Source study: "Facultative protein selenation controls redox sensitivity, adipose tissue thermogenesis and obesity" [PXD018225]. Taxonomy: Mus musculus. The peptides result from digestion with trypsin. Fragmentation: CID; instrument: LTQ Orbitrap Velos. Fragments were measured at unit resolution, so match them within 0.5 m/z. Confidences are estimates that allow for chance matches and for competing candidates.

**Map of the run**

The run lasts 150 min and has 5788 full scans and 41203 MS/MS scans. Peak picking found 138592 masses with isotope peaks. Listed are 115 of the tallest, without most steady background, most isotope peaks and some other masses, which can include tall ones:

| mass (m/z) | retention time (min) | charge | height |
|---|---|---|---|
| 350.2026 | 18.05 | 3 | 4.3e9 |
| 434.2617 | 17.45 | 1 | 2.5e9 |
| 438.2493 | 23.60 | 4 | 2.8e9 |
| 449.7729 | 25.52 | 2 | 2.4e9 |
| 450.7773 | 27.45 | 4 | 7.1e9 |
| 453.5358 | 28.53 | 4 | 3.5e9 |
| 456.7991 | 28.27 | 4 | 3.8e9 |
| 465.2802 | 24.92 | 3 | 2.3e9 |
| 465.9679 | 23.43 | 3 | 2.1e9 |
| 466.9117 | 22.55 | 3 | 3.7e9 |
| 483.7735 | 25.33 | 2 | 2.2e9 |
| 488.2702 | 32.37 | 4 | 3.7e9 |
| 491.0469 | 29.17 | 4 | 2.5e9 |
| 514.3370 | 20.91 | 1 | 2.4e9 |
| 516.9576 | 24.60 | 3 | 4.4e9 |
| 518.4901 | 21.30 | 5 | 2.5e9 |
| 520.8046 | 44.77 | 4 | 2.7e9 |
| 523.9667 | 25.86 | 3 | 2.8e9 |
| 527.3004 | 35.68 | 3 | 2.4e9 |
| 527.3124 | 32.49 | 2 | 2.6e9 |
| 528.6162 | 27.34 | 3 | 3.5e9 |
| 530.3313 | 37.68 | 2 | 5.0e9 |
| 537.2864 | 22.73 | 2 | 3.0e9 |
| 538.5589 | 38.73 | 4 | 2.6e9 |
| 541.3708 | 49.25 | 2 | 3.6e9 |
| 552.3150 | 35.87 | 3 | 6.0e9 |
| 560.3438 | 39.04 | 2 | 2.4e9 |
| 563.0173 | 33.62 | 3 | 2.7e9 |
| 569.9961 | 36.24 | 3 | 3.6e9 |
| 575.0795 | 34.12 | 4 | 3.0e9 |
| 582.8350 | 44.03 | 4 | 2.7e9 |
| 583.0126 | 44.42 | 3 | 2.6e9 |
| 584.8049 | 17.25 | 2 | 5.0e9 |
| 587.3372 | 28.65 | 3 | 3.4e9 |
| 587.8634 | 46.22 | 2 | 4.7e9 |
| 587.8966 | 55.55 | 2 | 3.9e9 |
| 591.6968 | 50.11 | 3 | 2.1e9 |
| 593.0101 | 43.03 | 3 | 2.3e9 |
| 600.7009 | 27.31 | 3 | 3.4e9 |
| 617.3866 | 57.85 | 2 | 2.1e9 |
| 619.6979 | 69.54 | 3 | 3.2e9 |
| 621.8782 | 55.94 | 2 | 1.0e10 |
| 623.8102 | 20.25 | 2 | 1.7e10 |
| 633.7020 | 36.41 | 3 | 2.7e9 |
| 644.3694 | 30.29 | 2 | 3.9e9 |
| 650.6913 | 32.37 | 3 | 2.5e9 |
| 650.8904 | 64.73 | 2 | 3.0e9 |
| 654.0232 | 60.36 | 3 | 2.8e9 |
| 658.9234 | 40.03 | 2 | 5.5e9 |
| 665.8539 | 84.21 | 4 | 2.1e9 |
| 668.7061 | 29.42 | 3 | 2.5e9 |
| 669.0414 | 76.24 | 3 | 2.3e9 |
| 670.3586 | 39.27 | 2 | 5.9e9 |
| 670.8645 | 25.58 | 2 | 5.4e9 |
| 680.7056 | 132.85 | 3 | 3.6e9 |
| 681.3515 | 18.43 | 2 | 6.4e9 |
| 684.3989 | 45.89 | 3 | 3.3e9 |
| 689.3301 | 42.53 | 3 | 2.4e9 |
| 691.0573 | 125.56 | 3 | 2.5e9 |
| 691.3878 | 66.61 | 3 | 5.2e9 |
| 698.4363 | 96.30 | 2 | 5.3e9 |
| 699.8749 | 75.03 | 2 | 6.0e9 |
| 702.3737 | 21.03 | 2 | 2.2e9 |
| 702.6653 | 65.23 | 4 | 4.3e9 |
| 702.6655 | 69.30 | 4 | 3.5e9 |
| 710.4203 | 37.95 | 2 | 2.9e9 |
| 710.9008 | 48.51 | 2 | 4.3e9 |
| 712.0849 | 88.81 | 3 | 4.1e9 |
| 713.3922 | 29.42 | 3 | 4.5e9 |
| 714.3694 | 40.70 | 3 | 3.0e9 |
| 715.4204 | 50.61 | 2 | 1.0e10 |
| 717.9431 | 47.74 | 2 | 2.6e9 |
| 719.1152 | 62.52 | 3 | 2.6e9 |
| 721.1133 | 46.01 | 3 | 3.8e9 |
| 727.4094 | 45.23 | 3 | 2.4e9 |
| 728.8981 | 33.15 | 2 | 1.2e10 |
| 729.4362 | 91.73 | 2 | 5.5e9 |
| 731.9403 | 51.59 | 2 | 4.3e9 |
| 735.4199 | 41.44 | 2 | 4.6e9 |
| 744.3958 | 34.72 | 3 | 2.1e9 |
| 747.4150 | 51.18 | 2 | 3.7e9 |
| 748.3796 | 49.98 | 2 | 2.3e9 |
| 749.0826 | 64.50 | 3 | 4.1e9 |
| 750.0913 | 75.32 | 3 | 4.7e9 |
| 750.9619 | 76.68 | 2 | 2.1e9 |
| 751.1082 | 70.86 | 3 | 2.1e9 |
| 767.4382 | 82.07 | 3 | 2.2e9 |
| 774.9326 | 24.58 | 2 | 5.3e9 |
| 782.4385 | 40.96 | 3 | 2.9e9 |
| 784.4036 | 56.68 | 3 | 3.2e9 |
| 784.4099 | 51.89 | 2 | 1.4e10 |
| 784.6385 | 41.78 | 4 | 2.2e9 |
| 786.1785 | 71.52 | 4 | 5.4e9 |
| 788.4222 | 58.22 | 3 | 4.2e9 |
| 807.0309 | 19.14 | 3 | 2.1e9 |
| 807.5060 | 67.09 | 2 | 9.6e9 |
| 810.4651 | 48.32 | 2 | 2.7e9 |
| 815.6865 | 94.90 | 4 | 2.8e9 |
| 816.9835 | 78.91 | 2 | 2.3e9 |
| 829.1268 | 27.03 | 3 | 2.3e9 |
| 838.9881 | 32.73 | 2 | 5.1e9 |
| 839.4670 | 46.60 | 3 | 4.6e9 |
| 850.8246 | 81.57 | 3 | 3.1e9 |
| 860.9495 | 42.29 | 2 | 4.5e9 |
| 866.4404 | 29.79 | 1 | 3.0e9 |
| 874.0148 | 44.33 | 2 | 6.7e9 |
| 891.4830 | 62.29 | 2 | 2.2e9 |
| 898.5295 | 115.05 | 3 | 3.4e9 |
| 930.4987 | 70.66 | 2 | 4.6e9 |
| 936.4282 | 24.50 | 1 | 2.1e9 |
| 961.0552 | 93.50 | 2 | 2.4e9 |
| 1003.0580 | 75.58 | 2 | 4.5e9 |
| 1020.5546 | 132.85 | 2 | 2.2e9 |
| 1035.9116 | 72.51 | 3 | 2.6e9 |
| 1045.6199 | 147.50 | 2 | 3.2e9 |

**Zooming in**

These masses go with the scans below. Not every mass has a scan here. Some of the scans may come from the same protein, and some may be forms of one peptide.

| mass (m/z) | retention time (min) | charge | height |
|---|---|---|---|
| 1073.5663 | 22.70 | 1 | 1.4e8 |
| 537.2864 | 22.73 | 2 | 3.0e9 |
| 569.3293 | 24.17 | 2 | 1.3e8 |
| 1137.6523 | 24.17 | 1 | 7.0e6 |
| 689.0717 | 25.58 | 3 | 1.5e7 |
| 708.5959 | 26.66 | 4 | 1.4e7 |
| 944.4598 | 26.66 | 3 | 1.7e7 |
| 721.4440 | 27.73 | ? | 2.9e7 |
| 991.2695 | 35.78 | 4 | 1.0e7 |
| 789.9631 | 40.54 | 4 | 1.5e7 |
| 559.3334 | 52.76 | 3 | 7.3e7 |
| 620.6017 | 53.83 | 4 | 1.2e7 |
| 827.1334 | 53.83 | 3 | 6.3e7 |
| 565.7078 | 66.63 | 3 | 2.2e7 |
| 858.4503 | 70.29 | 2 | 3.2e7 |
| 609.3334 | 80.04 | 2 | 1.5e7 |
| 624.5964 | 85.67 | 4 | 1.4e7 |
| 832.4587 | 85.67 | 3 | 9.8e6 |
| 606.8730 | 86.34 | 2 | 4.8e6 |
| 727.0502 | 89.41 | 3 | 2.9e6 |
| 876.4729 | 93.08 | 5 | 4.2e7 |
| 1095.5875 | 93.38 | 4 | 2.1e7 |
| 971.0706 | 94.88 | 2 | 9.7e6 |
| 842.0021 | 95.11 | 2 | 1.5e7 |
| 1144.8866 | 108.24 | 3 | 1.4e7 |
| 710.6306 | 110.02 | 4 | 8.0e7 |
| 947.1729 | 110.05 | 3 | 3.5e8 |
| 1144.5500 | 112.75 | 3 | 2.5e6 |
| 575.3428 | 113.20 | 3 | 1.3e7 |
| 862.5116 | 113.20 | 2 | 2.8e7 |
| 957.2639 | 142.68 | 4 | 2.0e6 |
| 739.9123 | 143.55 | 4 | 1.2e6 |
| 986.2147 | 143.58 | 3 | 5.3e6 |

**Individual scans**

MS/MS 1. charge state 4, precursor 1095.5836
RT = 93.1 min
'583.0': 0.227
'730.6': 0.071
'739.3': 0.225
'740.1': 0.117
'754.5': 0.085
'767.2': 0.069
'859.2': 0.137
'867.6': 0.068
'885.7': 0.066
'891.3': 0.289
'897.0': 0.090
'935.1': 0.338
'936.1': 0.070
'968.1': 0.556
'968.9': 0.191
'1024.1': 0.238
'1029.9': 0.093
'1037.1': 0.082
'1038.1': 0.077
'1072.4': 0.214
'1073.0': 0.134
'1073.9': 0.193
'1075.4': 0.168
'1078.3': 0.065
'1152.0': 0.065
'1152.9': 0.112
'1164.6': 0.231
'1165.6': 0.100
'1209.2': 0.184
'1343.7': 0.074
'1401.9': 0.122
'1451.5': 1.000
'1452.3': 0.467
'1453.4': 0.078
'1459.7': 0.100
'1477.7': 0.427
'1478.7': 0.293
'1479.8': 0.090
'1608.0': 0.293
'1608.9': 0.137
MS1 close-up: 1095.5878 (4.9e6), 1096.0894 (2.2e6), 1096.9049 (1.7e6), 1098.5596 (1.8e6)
Peak identities:
754.5 → y5
1164.6 → y9
583.0 → y9^2
1477.7 → y12
739.3 → y12^2
767.2 → b12^2
859.2 → b14^2
1152.0 → b20^2
1401.9 → b25^2
1451.5 → b26^2
1608.0 → b29^2
1459.7 → y12-H2O
1343.7 → b10-NH3
1165.6 → y9 M+1
1478.7 → y12 M+1
Leading candidate: [TMT6plex]-IPQEPRPSPEGDPSPPPPPTPMSALVPDTPPDTPPALK[TMT6plex] via the M+1 peak
Confidence: low, 40%
Other possibilities: [TMT6plex]-IPQ[Deamidated]EPRPSPEGDPSPPPPPTPMSALVPDTPPDTPPALK[TMT6plex] - very low, 10%; none of these - low, 50%
Either deamidation, or the instrument picked a heavier isotope.

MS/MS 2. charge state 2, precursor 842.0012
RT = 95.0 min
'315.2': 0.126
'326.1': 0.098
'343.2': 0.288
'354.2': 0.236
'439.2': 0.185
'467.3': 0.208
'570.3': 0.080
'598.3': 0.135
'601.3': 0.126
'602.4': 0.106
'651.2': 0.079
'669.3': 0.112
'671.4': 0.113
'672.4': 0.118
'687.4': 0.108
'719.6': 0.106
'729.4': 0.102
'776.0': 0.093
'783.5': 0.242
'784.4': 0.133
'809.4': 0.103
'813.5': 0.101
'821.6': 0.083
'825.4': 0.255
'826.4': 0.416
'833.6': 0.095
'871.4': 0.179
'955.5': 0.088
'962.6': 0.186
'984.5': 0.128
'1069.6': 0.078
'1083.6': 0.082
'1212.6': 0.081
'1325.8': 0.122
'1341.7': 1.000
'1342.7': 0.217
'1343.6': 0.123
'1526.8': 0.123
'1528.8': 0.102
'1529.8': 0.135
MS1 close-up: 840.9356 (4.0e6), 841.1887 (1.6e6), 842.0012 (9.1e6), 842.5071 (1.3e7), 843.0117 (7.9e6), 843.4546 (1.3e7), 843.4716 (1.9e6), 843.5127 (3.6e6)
Peak identities: no ion series assigned
Leading candidate: unidentified

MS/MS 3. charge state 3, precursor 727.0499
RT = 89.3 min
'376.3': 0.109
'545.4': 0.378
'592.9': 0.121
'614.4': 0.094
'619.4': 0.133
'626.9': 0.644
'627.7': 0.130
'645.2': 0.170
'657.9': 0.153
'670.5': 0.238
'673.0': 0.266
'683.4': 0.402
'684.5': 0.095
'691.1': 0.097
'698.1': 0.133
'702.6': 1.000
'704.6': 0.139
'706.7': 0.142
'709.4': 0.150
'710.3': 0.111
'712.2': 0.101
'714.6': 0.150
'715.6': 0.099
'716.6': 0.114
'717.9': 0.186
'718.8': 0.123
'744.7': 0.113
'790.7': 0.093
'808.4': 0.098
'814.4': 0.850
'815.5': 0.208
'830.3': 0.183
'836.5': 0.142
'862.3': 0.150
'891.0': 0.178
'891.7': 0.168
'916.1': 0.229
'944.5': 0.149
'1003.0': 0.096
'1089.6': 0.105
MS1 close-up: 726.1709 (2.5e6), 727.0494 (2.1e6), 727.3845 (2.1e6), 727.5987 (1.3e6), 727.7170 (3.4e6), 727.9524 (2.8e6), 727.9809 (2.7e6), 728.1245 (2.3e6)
Peak identities:
814.4 → y8
619.4 → y11^2
1089.6 → b7
626.9 → b8^2
683.4 → b9^2
1003.0 → b16^2
545.4 → b7^2 or y10^2
815.5 → y8 M+1
Leading candidate: [TMT6plex]-IDENQLM[Oxidation]YLPDSIGGLR
Confidence: low, 60%
Other possibilities: none of these - low, 40%

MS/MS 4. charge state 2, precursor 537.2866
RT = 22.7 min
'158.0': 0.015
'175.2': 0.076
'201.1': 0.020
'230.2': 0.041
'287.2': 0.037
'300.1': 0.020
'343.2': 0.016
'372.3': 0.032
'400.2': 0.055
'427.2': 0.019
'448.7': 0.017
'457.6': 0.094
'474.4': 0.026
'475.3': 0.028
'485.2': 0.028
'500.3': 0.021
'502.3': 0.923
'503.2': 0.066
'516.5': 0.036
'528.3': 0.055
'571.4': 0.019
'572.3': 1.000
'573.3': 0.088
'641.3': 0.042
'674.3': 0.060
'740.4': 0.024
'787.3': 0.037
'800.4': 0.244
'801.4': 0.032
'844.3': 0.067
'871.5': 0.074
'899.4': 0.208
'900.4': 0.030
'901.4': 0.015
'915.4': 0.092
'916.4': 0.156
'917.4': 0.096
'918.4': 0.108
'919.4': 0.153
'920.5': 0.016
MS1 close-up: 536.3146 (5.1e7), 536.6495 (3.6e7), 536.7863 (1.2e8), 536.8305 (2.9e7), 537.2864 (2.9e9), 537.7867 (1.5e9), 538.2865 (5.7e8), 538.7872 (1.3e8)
Peak identities:
175.2 → y1
502.3 → y3
674.3 → y5
787.3 → y6
287.2 → b1
400.2 → b2
572.3 → b4
800.4 → b5
899.4 → b6
158.0 → y1-NH3
485.2 → y3-NH3
372.3 → a2
871.5 → a6
528.3 → parent-H2O^2
503.2 → y3 M+1
573.3 → b4 M+1
801.4 → b5 M+1
900.4 → b6 M+1
Leading candidate: [TMT6plex]-GIGDC[Nethylmaleimide]VR
Confidence: very high, 99%

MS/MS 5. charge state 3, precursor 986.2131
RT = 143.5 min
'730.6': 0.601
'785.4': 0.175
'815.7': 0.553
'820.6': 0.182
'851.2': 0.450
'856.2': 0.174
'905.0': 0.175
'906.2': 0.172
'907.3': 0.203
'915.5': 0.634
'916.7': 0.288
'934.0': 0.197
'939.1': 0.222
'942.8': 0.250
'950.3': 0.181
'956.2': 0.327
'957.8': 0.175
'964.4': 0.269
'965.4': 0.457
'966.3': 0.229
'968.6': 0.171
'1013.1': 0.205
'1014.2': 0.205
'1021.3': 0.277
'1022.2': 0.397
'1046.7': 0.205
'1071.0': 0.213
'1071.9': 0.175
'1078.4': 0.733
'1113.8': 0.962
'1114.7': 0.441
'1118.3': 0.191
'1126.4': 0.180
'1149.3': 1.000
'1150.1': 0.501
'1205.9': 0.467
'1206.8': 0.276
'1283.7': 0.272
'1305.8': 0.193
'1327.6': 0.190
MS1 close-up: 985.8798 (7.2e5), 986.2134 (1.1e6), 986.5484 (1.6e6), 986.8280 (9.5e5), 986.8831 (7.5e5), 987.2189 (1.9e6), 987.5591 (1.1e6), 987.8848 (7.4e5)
Peak identities:
915.5 → y6
1046.7 → y7
730.6 → y11^2
815.7 → y13^2
851.2 → y14^2
964.4 → y16^2
1021.3 → y17^2
1078.4 → y18^2
1149.3 → y20^2
1205.9 → y21^2
1305.8 → y23^2
1327.6 → b13
856.2 → b17^2
956.2 → b19^2
785.4 → b8-NH3
1113.8 → y19^2 or b22^2
916.7 → y6 M+1
Leading candidate: NTMSLLAANNLLAGLRGEAMPSELK[TMT6plex]L
Confidence: very high, 99%

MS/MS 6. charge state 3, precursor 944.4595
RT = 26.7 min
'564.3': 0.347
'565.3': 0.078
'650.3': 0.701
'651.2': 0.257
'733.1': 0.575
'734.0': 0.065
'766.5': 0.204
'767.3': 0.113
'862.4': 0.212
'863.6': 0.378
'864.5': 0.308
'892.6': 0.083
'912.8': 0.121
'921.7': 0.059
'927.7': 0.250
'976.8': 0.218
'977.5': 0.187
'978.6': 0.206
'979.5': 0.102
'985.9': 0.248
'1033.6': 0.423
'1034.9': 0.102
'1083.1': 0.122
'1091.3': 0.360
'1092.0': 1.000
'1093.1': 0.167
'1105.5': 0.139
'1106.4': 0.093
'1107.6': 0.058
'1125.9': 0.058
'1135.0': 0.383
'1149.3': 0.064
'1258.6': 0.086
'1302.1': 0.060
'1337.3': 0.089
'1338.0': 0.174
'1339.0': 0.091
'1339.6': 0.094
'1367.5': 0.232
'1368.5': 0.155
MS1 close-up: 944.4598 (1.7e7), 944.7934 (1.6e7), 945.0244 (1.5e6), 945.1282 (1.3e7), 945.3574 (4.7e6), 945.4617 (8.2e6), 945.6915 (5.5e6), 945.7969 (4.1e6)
Peak identities:
564.3 → y3
766.5 → y5
978.6 → y7
1107.6 → y8
733.1 → y9^2
921.7 → y12^2
985.9 → y13^2
1092.0 → y15^2
1149.3 → y16^2
1258.6 → y18^2
650.3 → b4
862.4 → b6
1105.5 → b8
1367.5 → b10
927.7 → b12^2
1033.6 → b14^2
1135.0 → b16^2
565.3 → y3 M+1
651.2 → b4 M+1
767.3 → y5 M+1
979.5 → y7 M+1
1106.4 → b8 M+1
1368.5 → b10 M+1
Leading candidate: [TMT6plex]-SMSDPDQDFDK[TMT6plex]EPDSDSTK[TMT6plex]
Confidence: very high, 99%

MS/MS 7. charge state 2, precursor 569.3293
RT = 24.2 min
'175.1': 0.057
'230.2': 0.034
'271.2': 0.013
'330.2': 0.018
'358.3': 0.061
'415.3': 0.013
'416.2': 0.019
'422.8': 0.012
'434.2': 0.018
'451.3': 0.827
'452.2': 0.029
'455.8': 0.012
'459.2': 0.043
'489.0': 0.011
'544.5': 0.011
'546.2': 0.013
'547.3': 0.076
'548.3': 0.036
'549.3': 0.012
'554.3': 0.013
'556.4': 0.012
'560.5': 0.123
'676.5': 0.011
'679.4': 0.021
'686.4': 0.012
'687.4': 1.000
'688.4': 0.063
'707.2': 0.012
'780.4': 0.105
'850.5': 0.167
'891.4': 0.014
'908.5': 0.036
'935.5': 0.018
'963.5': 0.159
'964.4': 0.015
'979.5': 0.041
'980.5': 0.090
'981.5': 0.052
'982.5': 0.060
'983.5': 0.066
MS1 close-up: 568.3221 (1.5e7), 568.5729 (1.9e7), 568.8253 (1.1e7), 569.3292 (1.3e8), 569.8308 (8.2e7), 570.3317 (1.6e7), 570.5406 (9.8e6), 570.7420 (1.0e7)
Peak identities:
175.1 → y1
451.3 → y3
679.4 → y5
780.4 → y6
358.3 → b1
459.2 → b2
687.4 → b4
850.5 → b5
963.5 → b6
560.5 → parent-H2O^2
452.2 → y3 M+1
688.4 → b4 M+1
964.4 → b6 M+1
Leading candidate: [TMT6plex]-QTLDYLR
Confidence: very high, 98%

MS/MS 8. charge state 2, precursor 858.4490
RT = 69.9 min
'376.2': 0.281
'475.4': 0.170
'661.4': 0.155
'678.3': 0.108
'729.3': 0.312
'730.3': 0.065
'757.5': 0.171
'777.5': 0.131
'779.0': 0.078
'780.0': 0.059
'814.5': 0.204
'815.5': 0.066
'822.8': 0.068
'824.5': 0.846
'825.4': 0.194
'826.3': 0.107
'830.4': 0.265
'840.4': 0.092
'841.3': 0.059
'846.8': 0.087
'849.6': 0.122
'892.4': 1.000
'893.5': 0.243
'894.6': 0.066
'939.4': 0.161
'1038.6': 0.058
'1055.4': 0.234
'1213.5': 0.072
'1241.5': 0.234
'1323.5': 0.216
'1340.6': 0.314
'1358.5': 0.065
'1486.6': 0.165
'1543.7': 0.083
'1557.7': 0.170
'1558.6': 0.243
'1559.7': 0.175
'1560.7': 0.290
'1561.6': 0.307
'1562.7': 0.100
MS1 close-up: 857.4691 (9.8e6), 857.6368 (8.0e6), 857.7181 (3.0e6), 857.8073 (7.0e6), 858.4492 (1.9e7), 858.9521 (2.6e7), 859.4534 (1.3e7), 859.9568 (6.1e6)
Peak identities:
376.2 → y1
475.4 → y2
661.4 → y3
824.5 → y4
939.4 → y5
1038.6 → y6
1323.5 → y8
678.3 → b3
777.5 → b4
892.4 → b5
1055.4 → b6
1241.5 → b7
1340.6 → b8
1213.5 → a7
849.6 → parent-H2O^2
825.4 → y4 M+1
893.5 → b5 M+1
Leading candidate: [TMT6plex]-YGC[Nethylmaleimide]VDYWVK[TMT6plex]
Confidence: very high, 99%

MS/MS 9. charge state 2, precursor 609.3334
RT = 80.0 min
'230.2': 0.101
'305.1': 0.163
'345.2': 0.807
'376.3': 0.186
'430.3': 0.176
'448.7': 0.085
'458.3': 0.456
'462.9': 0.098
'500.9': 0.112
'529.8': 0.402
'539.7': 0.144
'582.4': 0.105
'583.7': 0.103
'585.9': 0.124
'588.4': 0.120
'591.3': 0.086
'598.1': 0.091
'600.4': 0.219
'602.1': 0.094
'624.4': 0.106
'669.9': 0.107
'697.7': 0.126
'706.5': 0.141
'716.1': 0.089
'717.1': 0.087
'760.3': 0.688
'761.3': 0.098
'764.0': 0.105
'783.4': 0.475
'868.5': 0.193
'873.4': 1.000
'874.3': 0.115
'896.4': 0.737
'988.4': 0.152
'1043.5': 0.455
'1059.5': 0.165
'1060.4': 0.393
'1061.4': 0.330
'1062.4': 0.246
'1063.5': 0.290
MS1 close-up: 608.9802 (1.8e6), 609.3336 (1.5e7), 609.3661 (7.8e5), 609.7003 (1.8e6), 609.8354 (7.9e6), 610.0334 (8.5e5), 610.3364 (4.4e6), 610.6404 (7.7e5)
Peak identities:
760.3 → y5
873.4 → y6
345.2 → b1
458.3 → b2
783.4 → b4
896.4 → b5
1043.5 → b6
305.1 → y2-NH3
430.3 → a2
868.5 → a5
600.4 → parent-H2O^2
761.3 → y5 M+1
874.3 → y6 M+1
Leading candidate: [TMT6plex]-DIPC[Nethylmaleimide]IFR
Confidence: very high, 98%

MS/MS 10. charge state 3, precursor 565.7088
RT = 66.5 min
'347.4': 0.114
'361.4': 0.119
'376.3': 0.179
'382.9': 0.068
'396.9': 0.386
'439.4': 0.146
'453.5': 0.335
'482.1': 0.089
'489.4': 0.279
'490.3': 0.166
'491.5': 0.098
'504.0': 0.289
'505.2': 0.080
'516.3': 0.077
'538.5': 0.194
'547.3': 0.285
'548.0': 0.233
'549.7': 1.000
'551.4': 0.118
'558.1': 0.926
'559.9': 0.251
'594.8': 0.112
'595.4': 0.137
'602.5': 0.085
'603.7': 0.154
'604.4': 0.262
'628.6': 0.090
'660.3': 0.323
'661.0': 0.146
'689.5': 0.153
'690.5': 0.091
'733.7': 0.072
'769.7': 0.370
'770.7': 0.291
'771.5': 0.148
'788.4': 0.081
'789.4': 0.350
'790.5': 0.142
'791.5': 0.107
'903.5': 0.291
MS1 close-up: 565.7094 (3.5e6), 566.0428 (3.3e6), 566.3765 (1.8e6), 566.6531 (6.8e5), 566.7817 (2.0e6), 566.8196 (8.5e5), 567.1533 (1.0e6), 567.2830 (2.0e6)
Peak identities:
376.3 → y1
733.7 → y2
453.5 → b4^2
482.1 → b5^2
660.3 → b6^2 or y6^2
559.9 → parent-H2O^3
Leading candidate: [TMT6plex]-FNGK[TMT6plex]GK[TMT6plex]K[TMT6plex]
Confidence: low, 55%
Other possibilities: none of these - low, 45%

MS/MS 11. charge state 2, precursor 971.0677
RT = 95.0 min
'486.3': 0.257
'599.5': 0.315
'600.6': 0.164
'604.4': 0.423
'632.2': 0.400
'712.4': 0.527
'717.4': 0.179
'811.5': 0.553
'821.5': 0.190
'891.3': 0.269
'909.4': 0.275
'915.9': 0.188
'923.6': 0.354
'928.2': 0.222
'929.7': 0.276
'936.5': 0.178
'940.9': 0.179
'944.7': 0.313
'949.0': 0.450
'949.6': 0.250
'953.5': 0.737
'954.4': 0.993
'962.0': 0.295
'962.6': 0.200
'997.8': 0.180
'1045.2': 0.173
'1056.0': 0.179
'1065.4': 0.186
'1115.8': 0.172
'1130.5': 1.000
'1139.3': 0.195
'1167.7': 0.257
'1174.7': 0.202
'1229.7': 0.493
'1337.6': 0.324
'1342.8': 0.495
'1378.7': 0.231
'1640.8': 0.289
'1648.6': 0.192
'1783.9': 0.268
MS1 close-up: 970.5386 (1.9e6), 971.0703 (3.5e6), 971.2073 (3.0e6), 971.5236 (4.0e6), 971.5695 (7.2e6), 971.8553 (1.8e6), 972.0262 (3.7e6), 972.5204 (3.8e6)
Peak identities:
604.4 → y2
717.4 → y3
944.7 → y5
1130.5 → y7
1229.7 → y8
1342.8 → y9
1640.8 → y12
486.3 → b3
599.5 → b4
712.4 → b5
811.5 → b6
997.8 → b8
1337.6 → b11
962.0 → parent-H2O^2
600.6 → b4 M+1
Leading candidate: [TMT6plex]-AANILVGENLIC[Nethylmaleimide]K[TMT6plex]
Confidence: very high, 99%

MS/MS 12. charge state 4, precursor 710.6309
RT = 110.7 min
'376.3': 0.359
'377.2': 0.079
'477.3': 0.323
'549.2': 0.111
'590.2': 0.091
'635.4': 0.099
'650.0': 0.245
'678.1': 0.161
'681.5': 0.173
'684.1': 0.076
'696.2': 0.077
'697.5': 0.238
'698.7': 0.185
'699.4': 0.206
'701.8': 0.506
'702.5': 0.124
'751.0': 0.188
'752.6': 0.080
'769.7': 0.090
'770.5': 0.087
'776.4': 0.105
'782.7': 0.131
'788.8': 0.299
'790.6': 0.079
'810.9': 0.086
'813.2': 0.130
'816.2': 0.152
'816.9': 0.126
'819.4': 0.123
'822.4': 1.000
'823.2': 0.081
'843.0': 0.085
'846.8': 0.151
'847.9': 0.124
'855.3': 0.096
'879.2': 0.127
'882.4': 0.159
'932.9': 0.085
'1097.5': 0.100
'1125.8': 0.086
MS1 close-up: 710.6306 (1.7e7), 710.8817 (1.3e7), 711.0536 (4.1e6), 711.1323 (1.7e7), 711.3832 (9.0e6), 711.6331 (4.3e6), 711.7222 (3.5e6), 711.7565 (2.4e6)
Peak identities:
376.3 → y1
477.3 → y2
590.2 → y3
790.6 → y5
776.4 → y17^3
681.5 → b11^2
819.4 → b13^2
855.3 → b14^2
1125.8 → b19^2
702.5 → y4-NH3
377.2 → y1 M+1
Leading candidate: [Acetyl]-AANSQGNFDGK[TMT6plex]FEALDLAELTK[TMT6plex]
Confidence: high, 90%

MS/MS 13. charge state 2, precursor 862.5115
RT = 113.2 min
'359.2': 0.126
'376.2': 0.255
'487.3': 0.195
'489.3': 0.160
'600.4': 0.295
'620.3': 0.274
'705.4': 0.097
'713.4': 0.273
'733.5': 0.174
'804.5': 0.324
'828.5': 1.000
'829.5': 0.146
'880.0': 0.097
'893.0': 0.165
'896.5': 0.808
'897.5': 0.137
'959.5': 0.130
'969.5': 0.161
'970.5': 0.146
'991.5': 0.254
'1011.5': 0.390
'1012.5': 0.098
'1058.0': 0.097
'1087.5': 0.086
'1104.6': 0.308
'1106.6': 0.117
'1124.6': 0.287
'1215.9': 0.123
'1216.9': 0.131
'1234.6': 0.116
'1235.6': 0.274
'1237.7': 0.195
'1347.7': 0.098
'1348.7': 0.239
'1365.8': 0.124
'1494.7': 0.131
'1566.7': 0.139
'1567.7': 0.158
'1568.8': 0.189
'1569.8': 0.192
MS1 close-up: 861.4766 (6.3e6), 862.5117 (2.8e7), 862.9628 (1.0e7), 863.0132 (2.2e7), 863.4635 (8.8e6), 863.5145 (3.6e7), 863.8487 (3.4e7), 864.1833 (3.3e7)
Peak identities:
376.2 → y1
489.3 → y2
620.3 → y3
733.5 → y4
896.5 → y5
1011.5 → y6
1124.6 → y7
1237.7 → y8
1365.8 → y9
359.2 → b1
487.3 → b2
600.4 → b3
713.4 → b4
828.5 → b5
991.5 → b6
1104.6 → b7
1235.6 → b8
1348.7 → b9
1106.6 → y7-H2O
1347.7 → y9-H2O
1087.5 → b7-NH3
829.5 → b5 M+1
897.5 → y5 M+1
1012.5 → y6 M+1
Leading candidate: [TMT6plex]-EQLIDYLMLK[TMT6plex]
Confidence: very high, 99%

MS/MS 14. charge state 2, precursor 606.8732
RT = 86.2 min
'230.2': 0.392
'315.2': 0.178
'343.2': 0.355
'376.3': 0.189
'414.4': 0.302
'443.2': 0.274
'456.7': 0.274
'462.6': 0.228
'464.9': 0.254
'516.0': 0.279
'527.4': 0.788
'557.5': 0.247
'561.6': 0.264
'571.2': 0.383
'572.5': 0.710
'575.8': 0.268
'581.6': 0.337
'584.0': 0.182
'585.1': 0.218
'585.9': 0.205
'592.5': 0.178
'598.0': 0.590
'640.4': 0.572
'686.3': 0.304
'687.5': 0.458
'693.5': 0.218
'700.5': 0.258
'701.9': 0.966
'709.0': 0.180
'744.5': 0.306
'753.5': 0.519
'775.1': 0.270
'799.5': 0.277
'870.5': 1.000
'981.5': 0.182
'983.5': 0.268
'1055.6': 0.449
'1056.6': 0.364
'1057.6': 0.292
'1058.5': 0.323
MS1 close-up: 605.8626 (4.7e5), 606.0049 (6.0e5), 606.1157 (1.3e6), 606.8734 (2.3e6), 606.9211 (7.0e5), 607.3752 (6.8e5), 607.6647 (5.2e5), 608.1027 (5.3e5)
Peak identities:
686.3 → y5
799.5 → y6
870.5 → y7
343.2 → b1
414.4 → b2
527.4 → b3
640.4 → b4
753.5 → b5
981.5 → b6
443.2 → y3-NH3
315.2 → a1
598.0 → parent-H2O^2
Leading candidate: [TMT6plex]-IAILLC[Nethylmaleimide]GR
Confidence: very high, 99%

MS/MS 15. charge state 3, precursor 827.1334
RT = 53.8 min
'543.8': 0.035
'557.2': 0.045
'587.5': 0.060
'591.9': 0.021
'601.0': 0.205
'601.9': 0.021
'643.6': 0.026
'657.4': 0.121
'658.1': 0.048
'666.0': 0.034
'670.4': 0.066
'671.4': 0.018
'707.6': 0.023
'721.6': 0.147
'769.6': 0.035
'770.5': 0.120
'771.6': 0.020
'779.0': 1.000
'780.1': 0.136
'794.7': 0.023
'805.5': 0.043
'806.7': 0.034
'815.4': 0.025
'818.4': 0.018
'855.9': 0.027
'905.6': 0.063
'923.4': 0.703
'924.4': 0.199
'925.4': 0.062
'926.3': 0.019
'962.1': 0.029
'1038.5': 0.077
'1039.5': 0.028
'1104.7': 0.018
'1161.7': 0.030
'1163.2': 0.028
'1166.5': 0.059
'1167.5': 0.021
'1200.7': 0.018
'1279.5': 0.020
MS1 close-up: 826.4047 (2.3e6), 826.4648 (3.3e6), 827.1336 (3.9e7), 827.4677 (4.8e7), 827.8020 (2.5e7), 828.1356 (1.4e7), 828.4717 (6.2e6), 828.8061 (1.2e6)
Peak identities:
557.2 → y4
670.4 → y5
923.4 → y8
1038.5 → y9
1166.5 → y10
587.5 → b1
543.8 → b6^2
1200.7 → b7
601.0 → b7^2
657.4 → b8^2
721.6 → b9^2
779.0 → b10^2
855.9 → b12^2
962.1 → b14^2
671.4 → y5 M+1
924.4 → y8 M+1
1039.5 → y9 M+1
1167.5 → y10 M+1
Leading candidate: [TMT6plex]-K[TMT6plex]PISTTNLQDPGVLGC[Nethylmaleimide]PR
Confidence: very high, 99%

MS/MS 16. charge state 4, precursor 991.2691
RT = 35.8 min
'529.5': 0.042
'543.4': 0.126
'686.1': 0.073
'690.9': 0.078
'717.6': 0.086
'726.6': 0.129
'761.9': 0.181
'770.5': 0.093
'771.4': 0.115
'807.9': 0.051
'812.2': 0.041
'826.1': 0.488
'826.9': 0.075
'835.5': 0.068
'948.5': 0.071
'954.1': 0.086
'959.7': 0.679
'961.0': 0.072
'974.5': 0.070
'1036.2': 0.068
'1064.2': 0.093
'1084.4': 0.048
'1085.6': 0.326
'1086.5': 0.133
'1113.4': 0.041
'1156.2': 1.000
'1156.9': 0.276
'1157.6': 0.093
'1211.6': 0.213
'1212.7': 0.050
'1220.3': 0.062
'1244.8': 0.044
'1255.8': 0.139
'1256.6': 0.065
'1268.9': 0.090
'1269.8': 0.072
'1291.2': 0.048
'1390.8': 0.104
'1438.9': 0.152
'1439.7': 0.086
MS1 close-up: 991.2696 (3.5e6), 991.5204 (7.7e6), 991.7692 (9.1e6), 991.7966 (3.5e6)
Peak identities:
1113.4 → y8
686.1 → y10^2
1064.2 → y17^2
1156.2 → y19^2
771.4 → y19^3
1220.3 → y20^2
1255.8 → y21^2
1291.2 → y22^2
1438.9 → y25^2
959.7 → y25^3
1085.6 → b6
543.4 → b6^2
726.6 → b10^2
761.9 → b11^2
826.1 → b12^2
717.6 → b10-H2O^2
1086.5 → b6 M+1
Leading candidate: [TMT6plex]-EK[TMT6plex]GPSQPPTAAQPSGPVNMEETRPEGGYFSK[TMT6plex] via the M+1 peak
Confidence: high, 85%
Other possibilities: none of these - very low, 15%

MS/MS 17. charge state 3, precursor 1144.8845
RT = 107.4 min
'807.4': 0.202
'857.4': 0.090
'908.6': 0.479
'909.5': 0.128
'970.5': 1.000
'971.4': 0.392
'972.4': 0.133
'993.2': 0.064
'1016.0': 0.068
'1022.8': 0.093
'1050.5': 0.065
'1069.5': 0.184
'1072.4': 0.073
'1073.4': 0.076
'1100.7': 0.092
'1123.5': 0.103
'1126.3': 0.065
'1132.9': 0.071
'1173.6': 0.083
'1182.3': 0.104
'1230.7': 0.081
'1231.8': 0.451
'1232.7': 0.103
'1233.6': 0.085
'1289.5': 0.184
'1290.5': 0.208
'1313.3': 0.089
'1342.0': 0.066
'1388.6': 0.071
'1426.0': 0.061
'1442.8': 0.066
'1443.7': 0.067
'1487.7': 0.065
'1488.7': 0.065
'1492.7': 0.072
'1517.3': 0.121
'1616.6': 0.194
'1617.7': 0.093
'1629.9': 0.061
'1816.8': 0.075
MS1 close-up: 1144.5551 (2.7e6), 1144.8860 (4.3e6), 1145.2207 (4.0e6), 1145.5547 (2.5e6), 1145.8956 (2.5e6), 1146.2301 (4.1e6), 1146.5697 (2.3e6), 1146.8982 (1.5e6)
Peak identities:
807.4 → y8
1069.5 → y10
1289.5 → y12
1616.6 → y14
857.4 → b6
1230.7 → b9
1487.7 → b12
1072.4 → b17^2
1100.7 → b18^2
1182.3 → b19^2
1313.3 → b21^2
1342.0 → b22^2
1442.8 → b24^2
1050.5 → b8-NH3
908.6 → y16^2 or b15^2
970.5 → y9 or b7
1022.8 → b16^2 or y18^2
1231.8 → y22^2 or b20^2
1488.7 → b12 M+1
1617.7 → y14 M+1
Leading candidate: [TMT6plex]-ALEDAQIPYSAVEQAC[Nethylmaleimide]VGYVYGDSTSGQR via the M+1 peak
Confidence: high, 85%
Other possibilities: none of these - very low, 15%

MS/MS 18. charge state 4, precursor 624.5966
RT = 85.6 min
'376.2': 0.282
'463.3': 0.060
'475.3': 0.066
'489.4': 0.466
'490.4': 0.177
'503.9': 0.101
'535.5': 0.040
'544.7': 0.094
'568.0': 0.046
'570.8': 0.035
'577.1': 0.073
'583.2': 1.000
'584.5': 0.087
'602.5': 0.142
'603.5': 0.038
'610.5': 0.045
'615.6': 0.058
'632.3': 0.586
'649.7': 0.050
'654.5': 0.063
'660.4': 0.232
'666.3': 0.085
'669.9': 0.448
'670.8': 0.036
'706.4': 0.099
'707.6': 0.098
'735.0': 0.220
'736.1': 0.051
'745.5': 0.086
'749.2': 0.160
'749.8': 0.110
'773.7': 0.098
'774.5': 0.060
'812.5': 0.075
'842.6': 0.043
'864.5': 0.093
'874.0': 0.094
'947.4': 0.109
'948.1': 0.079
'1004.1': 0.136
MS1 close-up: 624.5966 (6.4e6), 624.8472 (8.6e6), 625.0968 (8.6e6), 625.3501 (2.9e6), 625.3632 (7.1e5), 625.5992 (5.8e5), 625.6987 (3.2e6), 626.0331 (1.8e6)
Peak identities:
376.2 → y1
489.4 → y2
602.5 → y3
864.5 → y5
745.5 → y10^2
773.7 → y11^2
842.6 → y12^2
812.5 → b5
475.3 → b6^2
503.9 → b7^2
666.3 → b10^2
735.0 → b11^2
544.7 → b12^3
874.0 → b13^2
632.3 → b14^3
1004.1 → b15^2
669.9 → b15^3
583.2 → b13^3 or y7^2
584.5 → b4 or y3-H2O
947.4 → b14^2 or y13-H2O^2
490.4 → y2 M+1
603.5 → y3 M+1
Leading candidate: [TMT6plex]-ALAVC[Nethylmaleimide]HGPLDHYDFLIK[TMT6plex]
Confidence: very high, 99%

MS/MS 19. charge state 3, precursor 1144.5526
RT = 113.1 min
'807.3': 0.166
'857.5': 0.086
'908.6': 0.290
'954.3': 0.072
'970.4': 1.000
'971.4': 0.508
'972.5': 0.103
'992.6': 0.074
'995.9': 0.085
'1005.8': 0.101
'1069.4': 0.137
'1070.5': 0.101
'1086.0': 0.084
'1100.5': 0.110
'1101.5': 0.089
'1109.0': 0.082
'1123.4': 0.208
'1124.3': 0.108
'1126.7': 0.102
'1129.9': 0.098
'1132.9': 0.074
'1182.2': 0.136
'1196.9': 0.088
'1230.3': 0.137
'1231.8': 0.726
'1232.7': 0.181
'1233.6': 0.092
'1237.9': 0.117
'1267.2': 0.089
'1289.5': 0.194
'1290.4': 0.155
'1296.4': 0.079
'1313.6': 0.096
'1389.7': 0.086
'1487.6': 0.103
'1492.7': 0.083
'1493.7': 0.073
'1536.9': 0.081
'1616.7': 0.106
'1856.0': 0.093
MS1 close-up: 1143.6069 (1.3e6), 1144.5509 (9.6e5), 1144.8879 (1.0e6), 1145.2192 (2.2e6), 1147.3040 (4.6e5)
Peak identities:
807.3 → y8
1069.4 → y10
1289.5 → y12
857.5 → b6
1487.6 → b12
1100.5 → b18^2
1182.2 → b19^2
1313.6 → b21^2
1536.9 → b26^2
908.6 → y16^2 or b15^2
970.4 → y9 or b7
1231.8 → b20^2 or y22^2
1616.7 → b13 or y14
1070.5 → y10 M+1
1290.4 → y12 M+1
Leading candidate: [TMT6plex]-ALEDAQIPYSAVEQAC[Nethylmaleimide]VGYVYGDSTSGQR
Confidence: high, 90%

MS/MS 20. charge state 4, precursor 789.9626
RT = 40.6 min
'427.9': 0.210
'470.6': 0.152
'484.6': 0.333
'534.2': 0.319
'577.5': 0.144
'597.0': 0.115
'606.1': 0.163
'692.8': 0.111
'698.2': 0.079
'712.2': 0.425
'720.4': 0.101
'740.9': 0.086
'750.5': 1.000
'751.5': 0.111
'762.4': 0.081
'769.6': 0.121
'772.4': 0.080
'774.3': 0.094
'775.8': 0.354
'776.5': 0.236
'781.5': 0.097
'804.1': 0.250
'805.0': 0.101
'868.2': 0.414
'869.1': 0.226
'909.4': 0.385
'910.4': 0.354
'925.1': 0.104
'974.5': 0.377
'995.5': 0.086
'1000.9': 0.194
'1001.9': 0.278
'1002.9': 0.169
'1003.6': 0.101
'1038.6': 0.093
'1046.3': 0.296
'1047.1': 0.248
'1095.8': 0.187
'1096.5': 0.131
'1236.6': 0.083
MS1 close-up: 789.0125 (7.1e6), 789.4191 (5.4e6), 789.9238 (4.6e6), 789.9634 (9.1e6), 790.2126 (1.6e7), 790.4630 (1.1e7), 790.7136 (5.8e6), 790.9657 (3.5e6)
Peak identities:
909.4 → y11
804.1 → y16^2
868.2 → y18^2
974.5 → y20^2
1046.3 → y22^2
698.2 → y22^3
1095.8 → y23^2
427.9 → b4^2
484.6 → b5^2
534.2 → b6^2
577.5 → b7^2
606.1 → b8^2
1038.6 → b15^2
750.5 → b17^3
712.2 → b10^2 or b16^3
Leading candidate: [TMT6plex]-K[TMT6plex]GPLIVSGPDGAPAK[TMT6plex]GDGPAGLGAPGGR
Confidence: high, 90%

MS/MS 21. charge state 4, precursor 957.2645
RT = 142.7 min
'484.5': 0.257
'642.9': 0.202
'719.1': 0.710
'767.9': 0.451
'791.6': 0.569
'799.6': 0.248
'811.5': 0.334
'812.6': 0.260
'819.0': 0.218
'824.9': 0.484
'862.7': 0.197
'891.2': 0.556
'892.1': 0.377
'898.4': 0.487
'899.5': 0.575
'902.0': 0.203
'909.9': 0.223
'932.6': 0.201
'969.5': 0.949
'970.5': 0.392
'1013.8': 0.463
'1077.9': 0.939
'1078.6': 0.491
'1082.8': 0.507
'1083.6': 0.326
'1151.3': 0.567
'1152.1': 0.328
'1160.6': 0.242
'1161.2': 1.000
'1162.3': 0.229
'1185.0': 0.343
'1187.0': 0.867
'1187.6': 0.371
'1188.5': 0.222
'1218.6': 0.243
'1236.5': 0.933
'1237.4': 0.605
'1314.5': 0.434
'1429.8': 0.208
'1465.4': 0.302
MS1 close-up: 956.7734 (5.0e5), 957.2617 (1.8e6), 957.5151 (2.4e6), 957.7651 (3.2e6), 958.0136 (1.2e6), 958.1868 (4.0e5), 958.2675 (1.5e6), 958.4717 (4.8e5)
Peak identities:
484.5 → y4
811.5 → y7
898.4 → y8
1082.8 → y10
799.6 → b6
891.2 → b15^2
1077.9 → b18^2
1151.3 → b19^2
1187.0 → b20^2
1236.5 → b21^2
1160.6 → b31^3
969.5 → y9 or b8
1083.6 → y10 M+1
Leading candidate: [TMT6plex]-STQPGVVASQVLDLRDEEFAVSSVLASDVIHATR
Confidence: high, 90%

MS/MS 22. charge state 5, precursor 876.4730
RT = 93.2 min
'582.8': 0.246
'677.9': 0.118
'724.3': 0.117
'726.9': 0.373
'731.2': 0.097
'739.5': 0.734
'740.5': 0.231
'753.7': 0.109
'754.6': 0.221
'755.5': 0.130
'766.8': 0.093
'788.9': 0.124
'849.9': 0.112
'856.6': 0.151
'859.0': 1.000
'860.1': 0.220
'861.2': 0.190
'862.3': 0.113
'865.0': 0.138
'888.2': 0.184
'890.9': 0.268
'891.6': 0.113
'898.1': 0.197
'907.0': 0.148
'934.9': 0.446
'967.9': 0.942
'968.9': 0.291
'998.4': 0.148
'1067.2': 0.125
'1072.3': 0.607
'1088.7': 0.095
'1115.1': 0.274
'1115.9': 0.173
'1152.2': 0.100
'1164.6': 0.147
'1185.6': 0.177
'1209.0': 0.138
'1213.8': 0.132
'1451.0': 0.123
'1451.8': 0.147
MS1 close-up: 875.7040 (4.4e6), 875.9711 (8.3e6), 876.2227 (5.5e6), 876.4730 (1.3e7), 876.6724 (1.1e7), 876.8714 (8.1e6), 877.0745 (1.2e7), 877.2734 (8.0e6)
Peak identities:
754.6 → y5
1164.6 → y9
582.8 → y9^2
739.5 → y12^2
788.9 → y13^2
766.8 → b12^2
859.0 → b14^2
1152.2 → b20^2
755.5 → y5 M+1
Leading candidate: [TMT6plex]-IPQEPRPSPEGDPSPPPPPTPMSALVPDTPPDTPPALK[TMT6plex]
Confidence: high, 90%

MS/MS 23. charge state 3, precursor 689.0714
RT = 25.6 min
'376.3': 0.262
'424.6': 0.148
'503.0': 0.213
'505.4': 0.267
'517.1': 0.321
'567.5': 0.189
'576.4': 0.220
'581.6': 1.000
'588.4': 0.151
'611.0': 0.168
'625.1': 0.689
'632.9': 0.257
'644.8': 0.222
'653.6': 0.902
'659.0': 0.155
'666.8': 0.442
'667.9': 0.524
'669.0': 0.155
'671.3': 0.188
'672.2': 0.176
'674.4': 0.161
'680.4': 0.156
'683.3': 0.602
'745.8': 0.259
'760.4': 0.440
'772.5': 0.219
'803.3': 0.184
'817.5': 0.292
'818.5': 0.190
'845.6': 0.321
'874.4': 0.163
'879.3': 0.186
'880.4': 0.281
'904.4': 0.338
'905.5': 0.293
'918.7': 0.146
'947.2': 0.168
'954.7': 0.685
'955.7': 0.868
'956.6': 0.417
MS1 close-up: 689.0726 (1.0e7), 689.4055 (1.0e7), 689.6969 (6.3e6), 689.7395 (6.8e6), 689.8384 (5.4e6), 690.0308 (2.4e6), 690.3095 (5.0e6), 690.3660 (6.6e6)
Peak identities:
376.3 → y1
505.4 → y2
576.4 → y3
760.4 → y5
817.5 → y6
904.4 → y7
424.6 → b3^2
625.1 → b7^2
653.6 → b8^2
745.8 → b10^2
845.6 → b12^2
517.1 → b5^2 or y8^2
581.6 → b6^2 or y9^2
818.5 → y6 M+1
Leading candidate: [TMT6plex]-K[TMT6plex]LFGQESGPSAEK[TMT6plex]
Confidence: very high, 99%

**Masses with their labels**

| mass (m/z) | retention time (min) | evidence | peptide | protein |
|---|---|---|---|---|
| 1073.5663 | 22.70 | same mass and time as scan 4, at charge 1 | [TMT6plex]-GIGDC[Nethylmaleimide]VR | Slc25a1 |
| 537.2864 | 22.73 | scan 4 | [TMT6plex]-GIGDC[Nethylmaleimide]VR | Slc25a1 |
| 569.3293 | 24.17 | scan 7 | [TMT6plex]-QTLDYLR | Txnip |
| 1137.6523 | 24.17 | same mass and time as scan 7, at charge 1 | [TMT6plex]-QTLDYLR | Txnip |
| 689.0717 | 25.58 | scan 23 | [TMT6plex]-K[TMT6plex]LFGQESGPSAEK[TMT6plex] | Fundc2 |
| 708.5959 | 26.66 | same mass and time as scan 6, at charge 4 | [TMT6plex]-SMSDPDQDFDK[TMT6plex]EPDSDSTK[TMT6plex] | Cdc42bpb |
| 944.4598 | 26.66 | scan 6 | [TMT6plex]-SMSDPDQDFDK[TMT6plex]EPDSDSTK[TMT6plex] | Cdc42bpb |
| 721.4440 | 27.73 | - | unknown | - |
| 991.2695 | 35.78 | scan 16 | [TMT6plex]-EK[TMT6plex]GPSQPPTAAQPSGPVNMEETRPEGGYFSK[TMT6plex] via the M+1 peak | Pakap |
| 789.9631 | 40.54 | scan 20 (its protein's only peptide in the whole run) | [TMT6plex]-K[TMT6plex]GPLIVSGPDGAPAK[TMT6plex]GDGPAGLGAPGGR | Slc6a8 (rests on one peptide) |
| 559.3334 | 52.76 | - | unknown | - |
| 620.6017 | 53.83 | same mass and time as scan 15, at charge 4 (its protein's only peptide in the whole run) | [TMT6plex]-K[TMT6plex]PISTTNLQDPGVLGC[Nethylmaleimide]PR | Nup205 (rests on one peptide) |
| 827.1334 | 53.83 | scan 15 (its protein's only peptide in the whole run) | [TMT6plex]-K[TMT6plex]PISTTNLQDPGVLGC[Nethylmaleimide]PR | Nup205 (rests on one peptide) |
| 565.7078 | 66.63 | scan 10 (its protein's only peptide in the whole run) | [TMT6plex]-FNGK[TMT6plex]GK[TMT6plex]K[TMT6plex] (uncertain) | Dlx1 (or a close relative), if the peptide is right (rests on one peptide) |
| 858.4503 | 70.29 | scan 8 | [TMT6plex]-YGC[Nethylmaleimide]VDYWVK[TMT6plex] | Txnip |
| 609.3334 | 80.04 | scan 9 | [TMT6plex]-DIPC[Nethylmaleimide]IFR | Cdc42bpb (or a close relative) |
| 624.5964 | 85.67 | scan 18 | [TMT6plex]-ALAVC[Nethylmaleimide]HGPLDHYDFLIK[TMT6plex] | Afg1l |
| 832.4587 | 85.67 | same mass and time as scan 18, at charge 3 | [TMT6plex]-ALAVC[Nethylmaleimide]HGPLDHYDFLIK[TMT6plex] | Afg1l |
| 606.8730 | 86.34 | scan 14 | [TMT6plex]-IAILLC[Nethylmaleimide]GR | Cdc42bpb |
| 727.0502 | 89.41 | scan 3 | [TMT6plex]-IDENQLM[Oxidation]YLPDSIGGLR (uncertain) | Erbin, if the peptide is right |
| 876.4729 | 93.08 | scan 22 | [TMT6plex]-IPQEPRPSPEGDPSPPPPPTPMSALVPDTPPDTPPALK[TMT6plex] | Map7d1 |
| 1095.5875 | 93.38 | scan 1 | [TMT6plex]-IPQEPRPSPEGDPSPPPPPTPMSALVPDTPPDTPPALK[TMT6plex] via the M+1 peak (only a guess) | Map7d1, if the peptide is right |
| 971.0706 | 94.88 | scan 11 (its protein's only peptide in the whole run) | [TMT6plex]-AANILVGENLIC[Nethylmaleimide]K[TMT6plex] | Yes1 (rests on one peptide) |
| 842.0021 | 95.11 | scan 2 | unknown | - |
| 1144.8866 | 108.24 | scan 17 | [TMT6plex]-ALEDAQIPYSAVEQAC[Nethylmaleimide]VGYVYGDSTSGQR via the M+1 peak | Scp2 |
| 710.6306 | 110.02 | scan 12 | [Acetyl]-AANSQGNFDGK[TMT6plex]FEALDLAELTK[TMT6plex] | Fundc2 |
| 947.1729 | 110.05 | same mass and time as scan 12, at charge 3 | [Acetyl]-AANSQGNFDGK[TMT6plex]FEALDLAELTK[TMT6plex] | Fundc2 |
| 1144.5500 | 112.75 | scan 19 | [TMT6plex]-ALEDAQIPYSAVEQAC[Nethylmaleimide]VGYVYGDSTSGQR | Scp2 |
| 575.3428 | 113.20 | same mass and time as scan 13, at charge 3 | [TMT6plex]-EQLIDYLMLK[TMT6plex] | Erbin |
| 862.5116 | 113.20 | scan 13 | [TMT6plex]-EQLIDYLMLK[TMT6plex] | Erbin |
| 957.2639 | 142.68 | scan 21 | [TMT6plex]-STQPGVVASQVLDLRDEEFAVSSVLASDVIHATR | Cdc42bpb |
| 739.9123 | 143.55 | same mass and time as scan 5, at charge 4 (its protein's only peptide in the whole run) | NTMSLLAANNLLAGLRGEAMPSELK[TMT6plex]L | Grhpr (rests on one peptide) |
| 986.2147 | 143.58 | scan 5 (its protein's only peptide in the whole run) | NTMSLLAANNLLAGLRGEAMPSELK[TMT6plex]L | Grhpr (rests on one peptide) |

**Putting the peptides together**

- Scans 6, 9, 14 and 21: 4 peptides of Serine/threonine-protein kinase MRCK beta (Cdc42bpb, Q7TT50). These scans cover residues 1137-1170, 1172-1178, 1293-1300 and 1659-1677 of its 1713 residues. 1 of the peptides could also come from a close relative.
- Scans 7 and 8: 2 peptides of Thioredoxin-interacting protein (Txnip, Q8BG60). These scans cover residues 65-71 and 119-127 of its 397 residues.
- Scans 12 and 23: 2 peptides of FUN14 domain-containing protein 2 (Fundc2, Q9D6K8). These scans cover residues 2-23 and 30-42 of its 151 residues.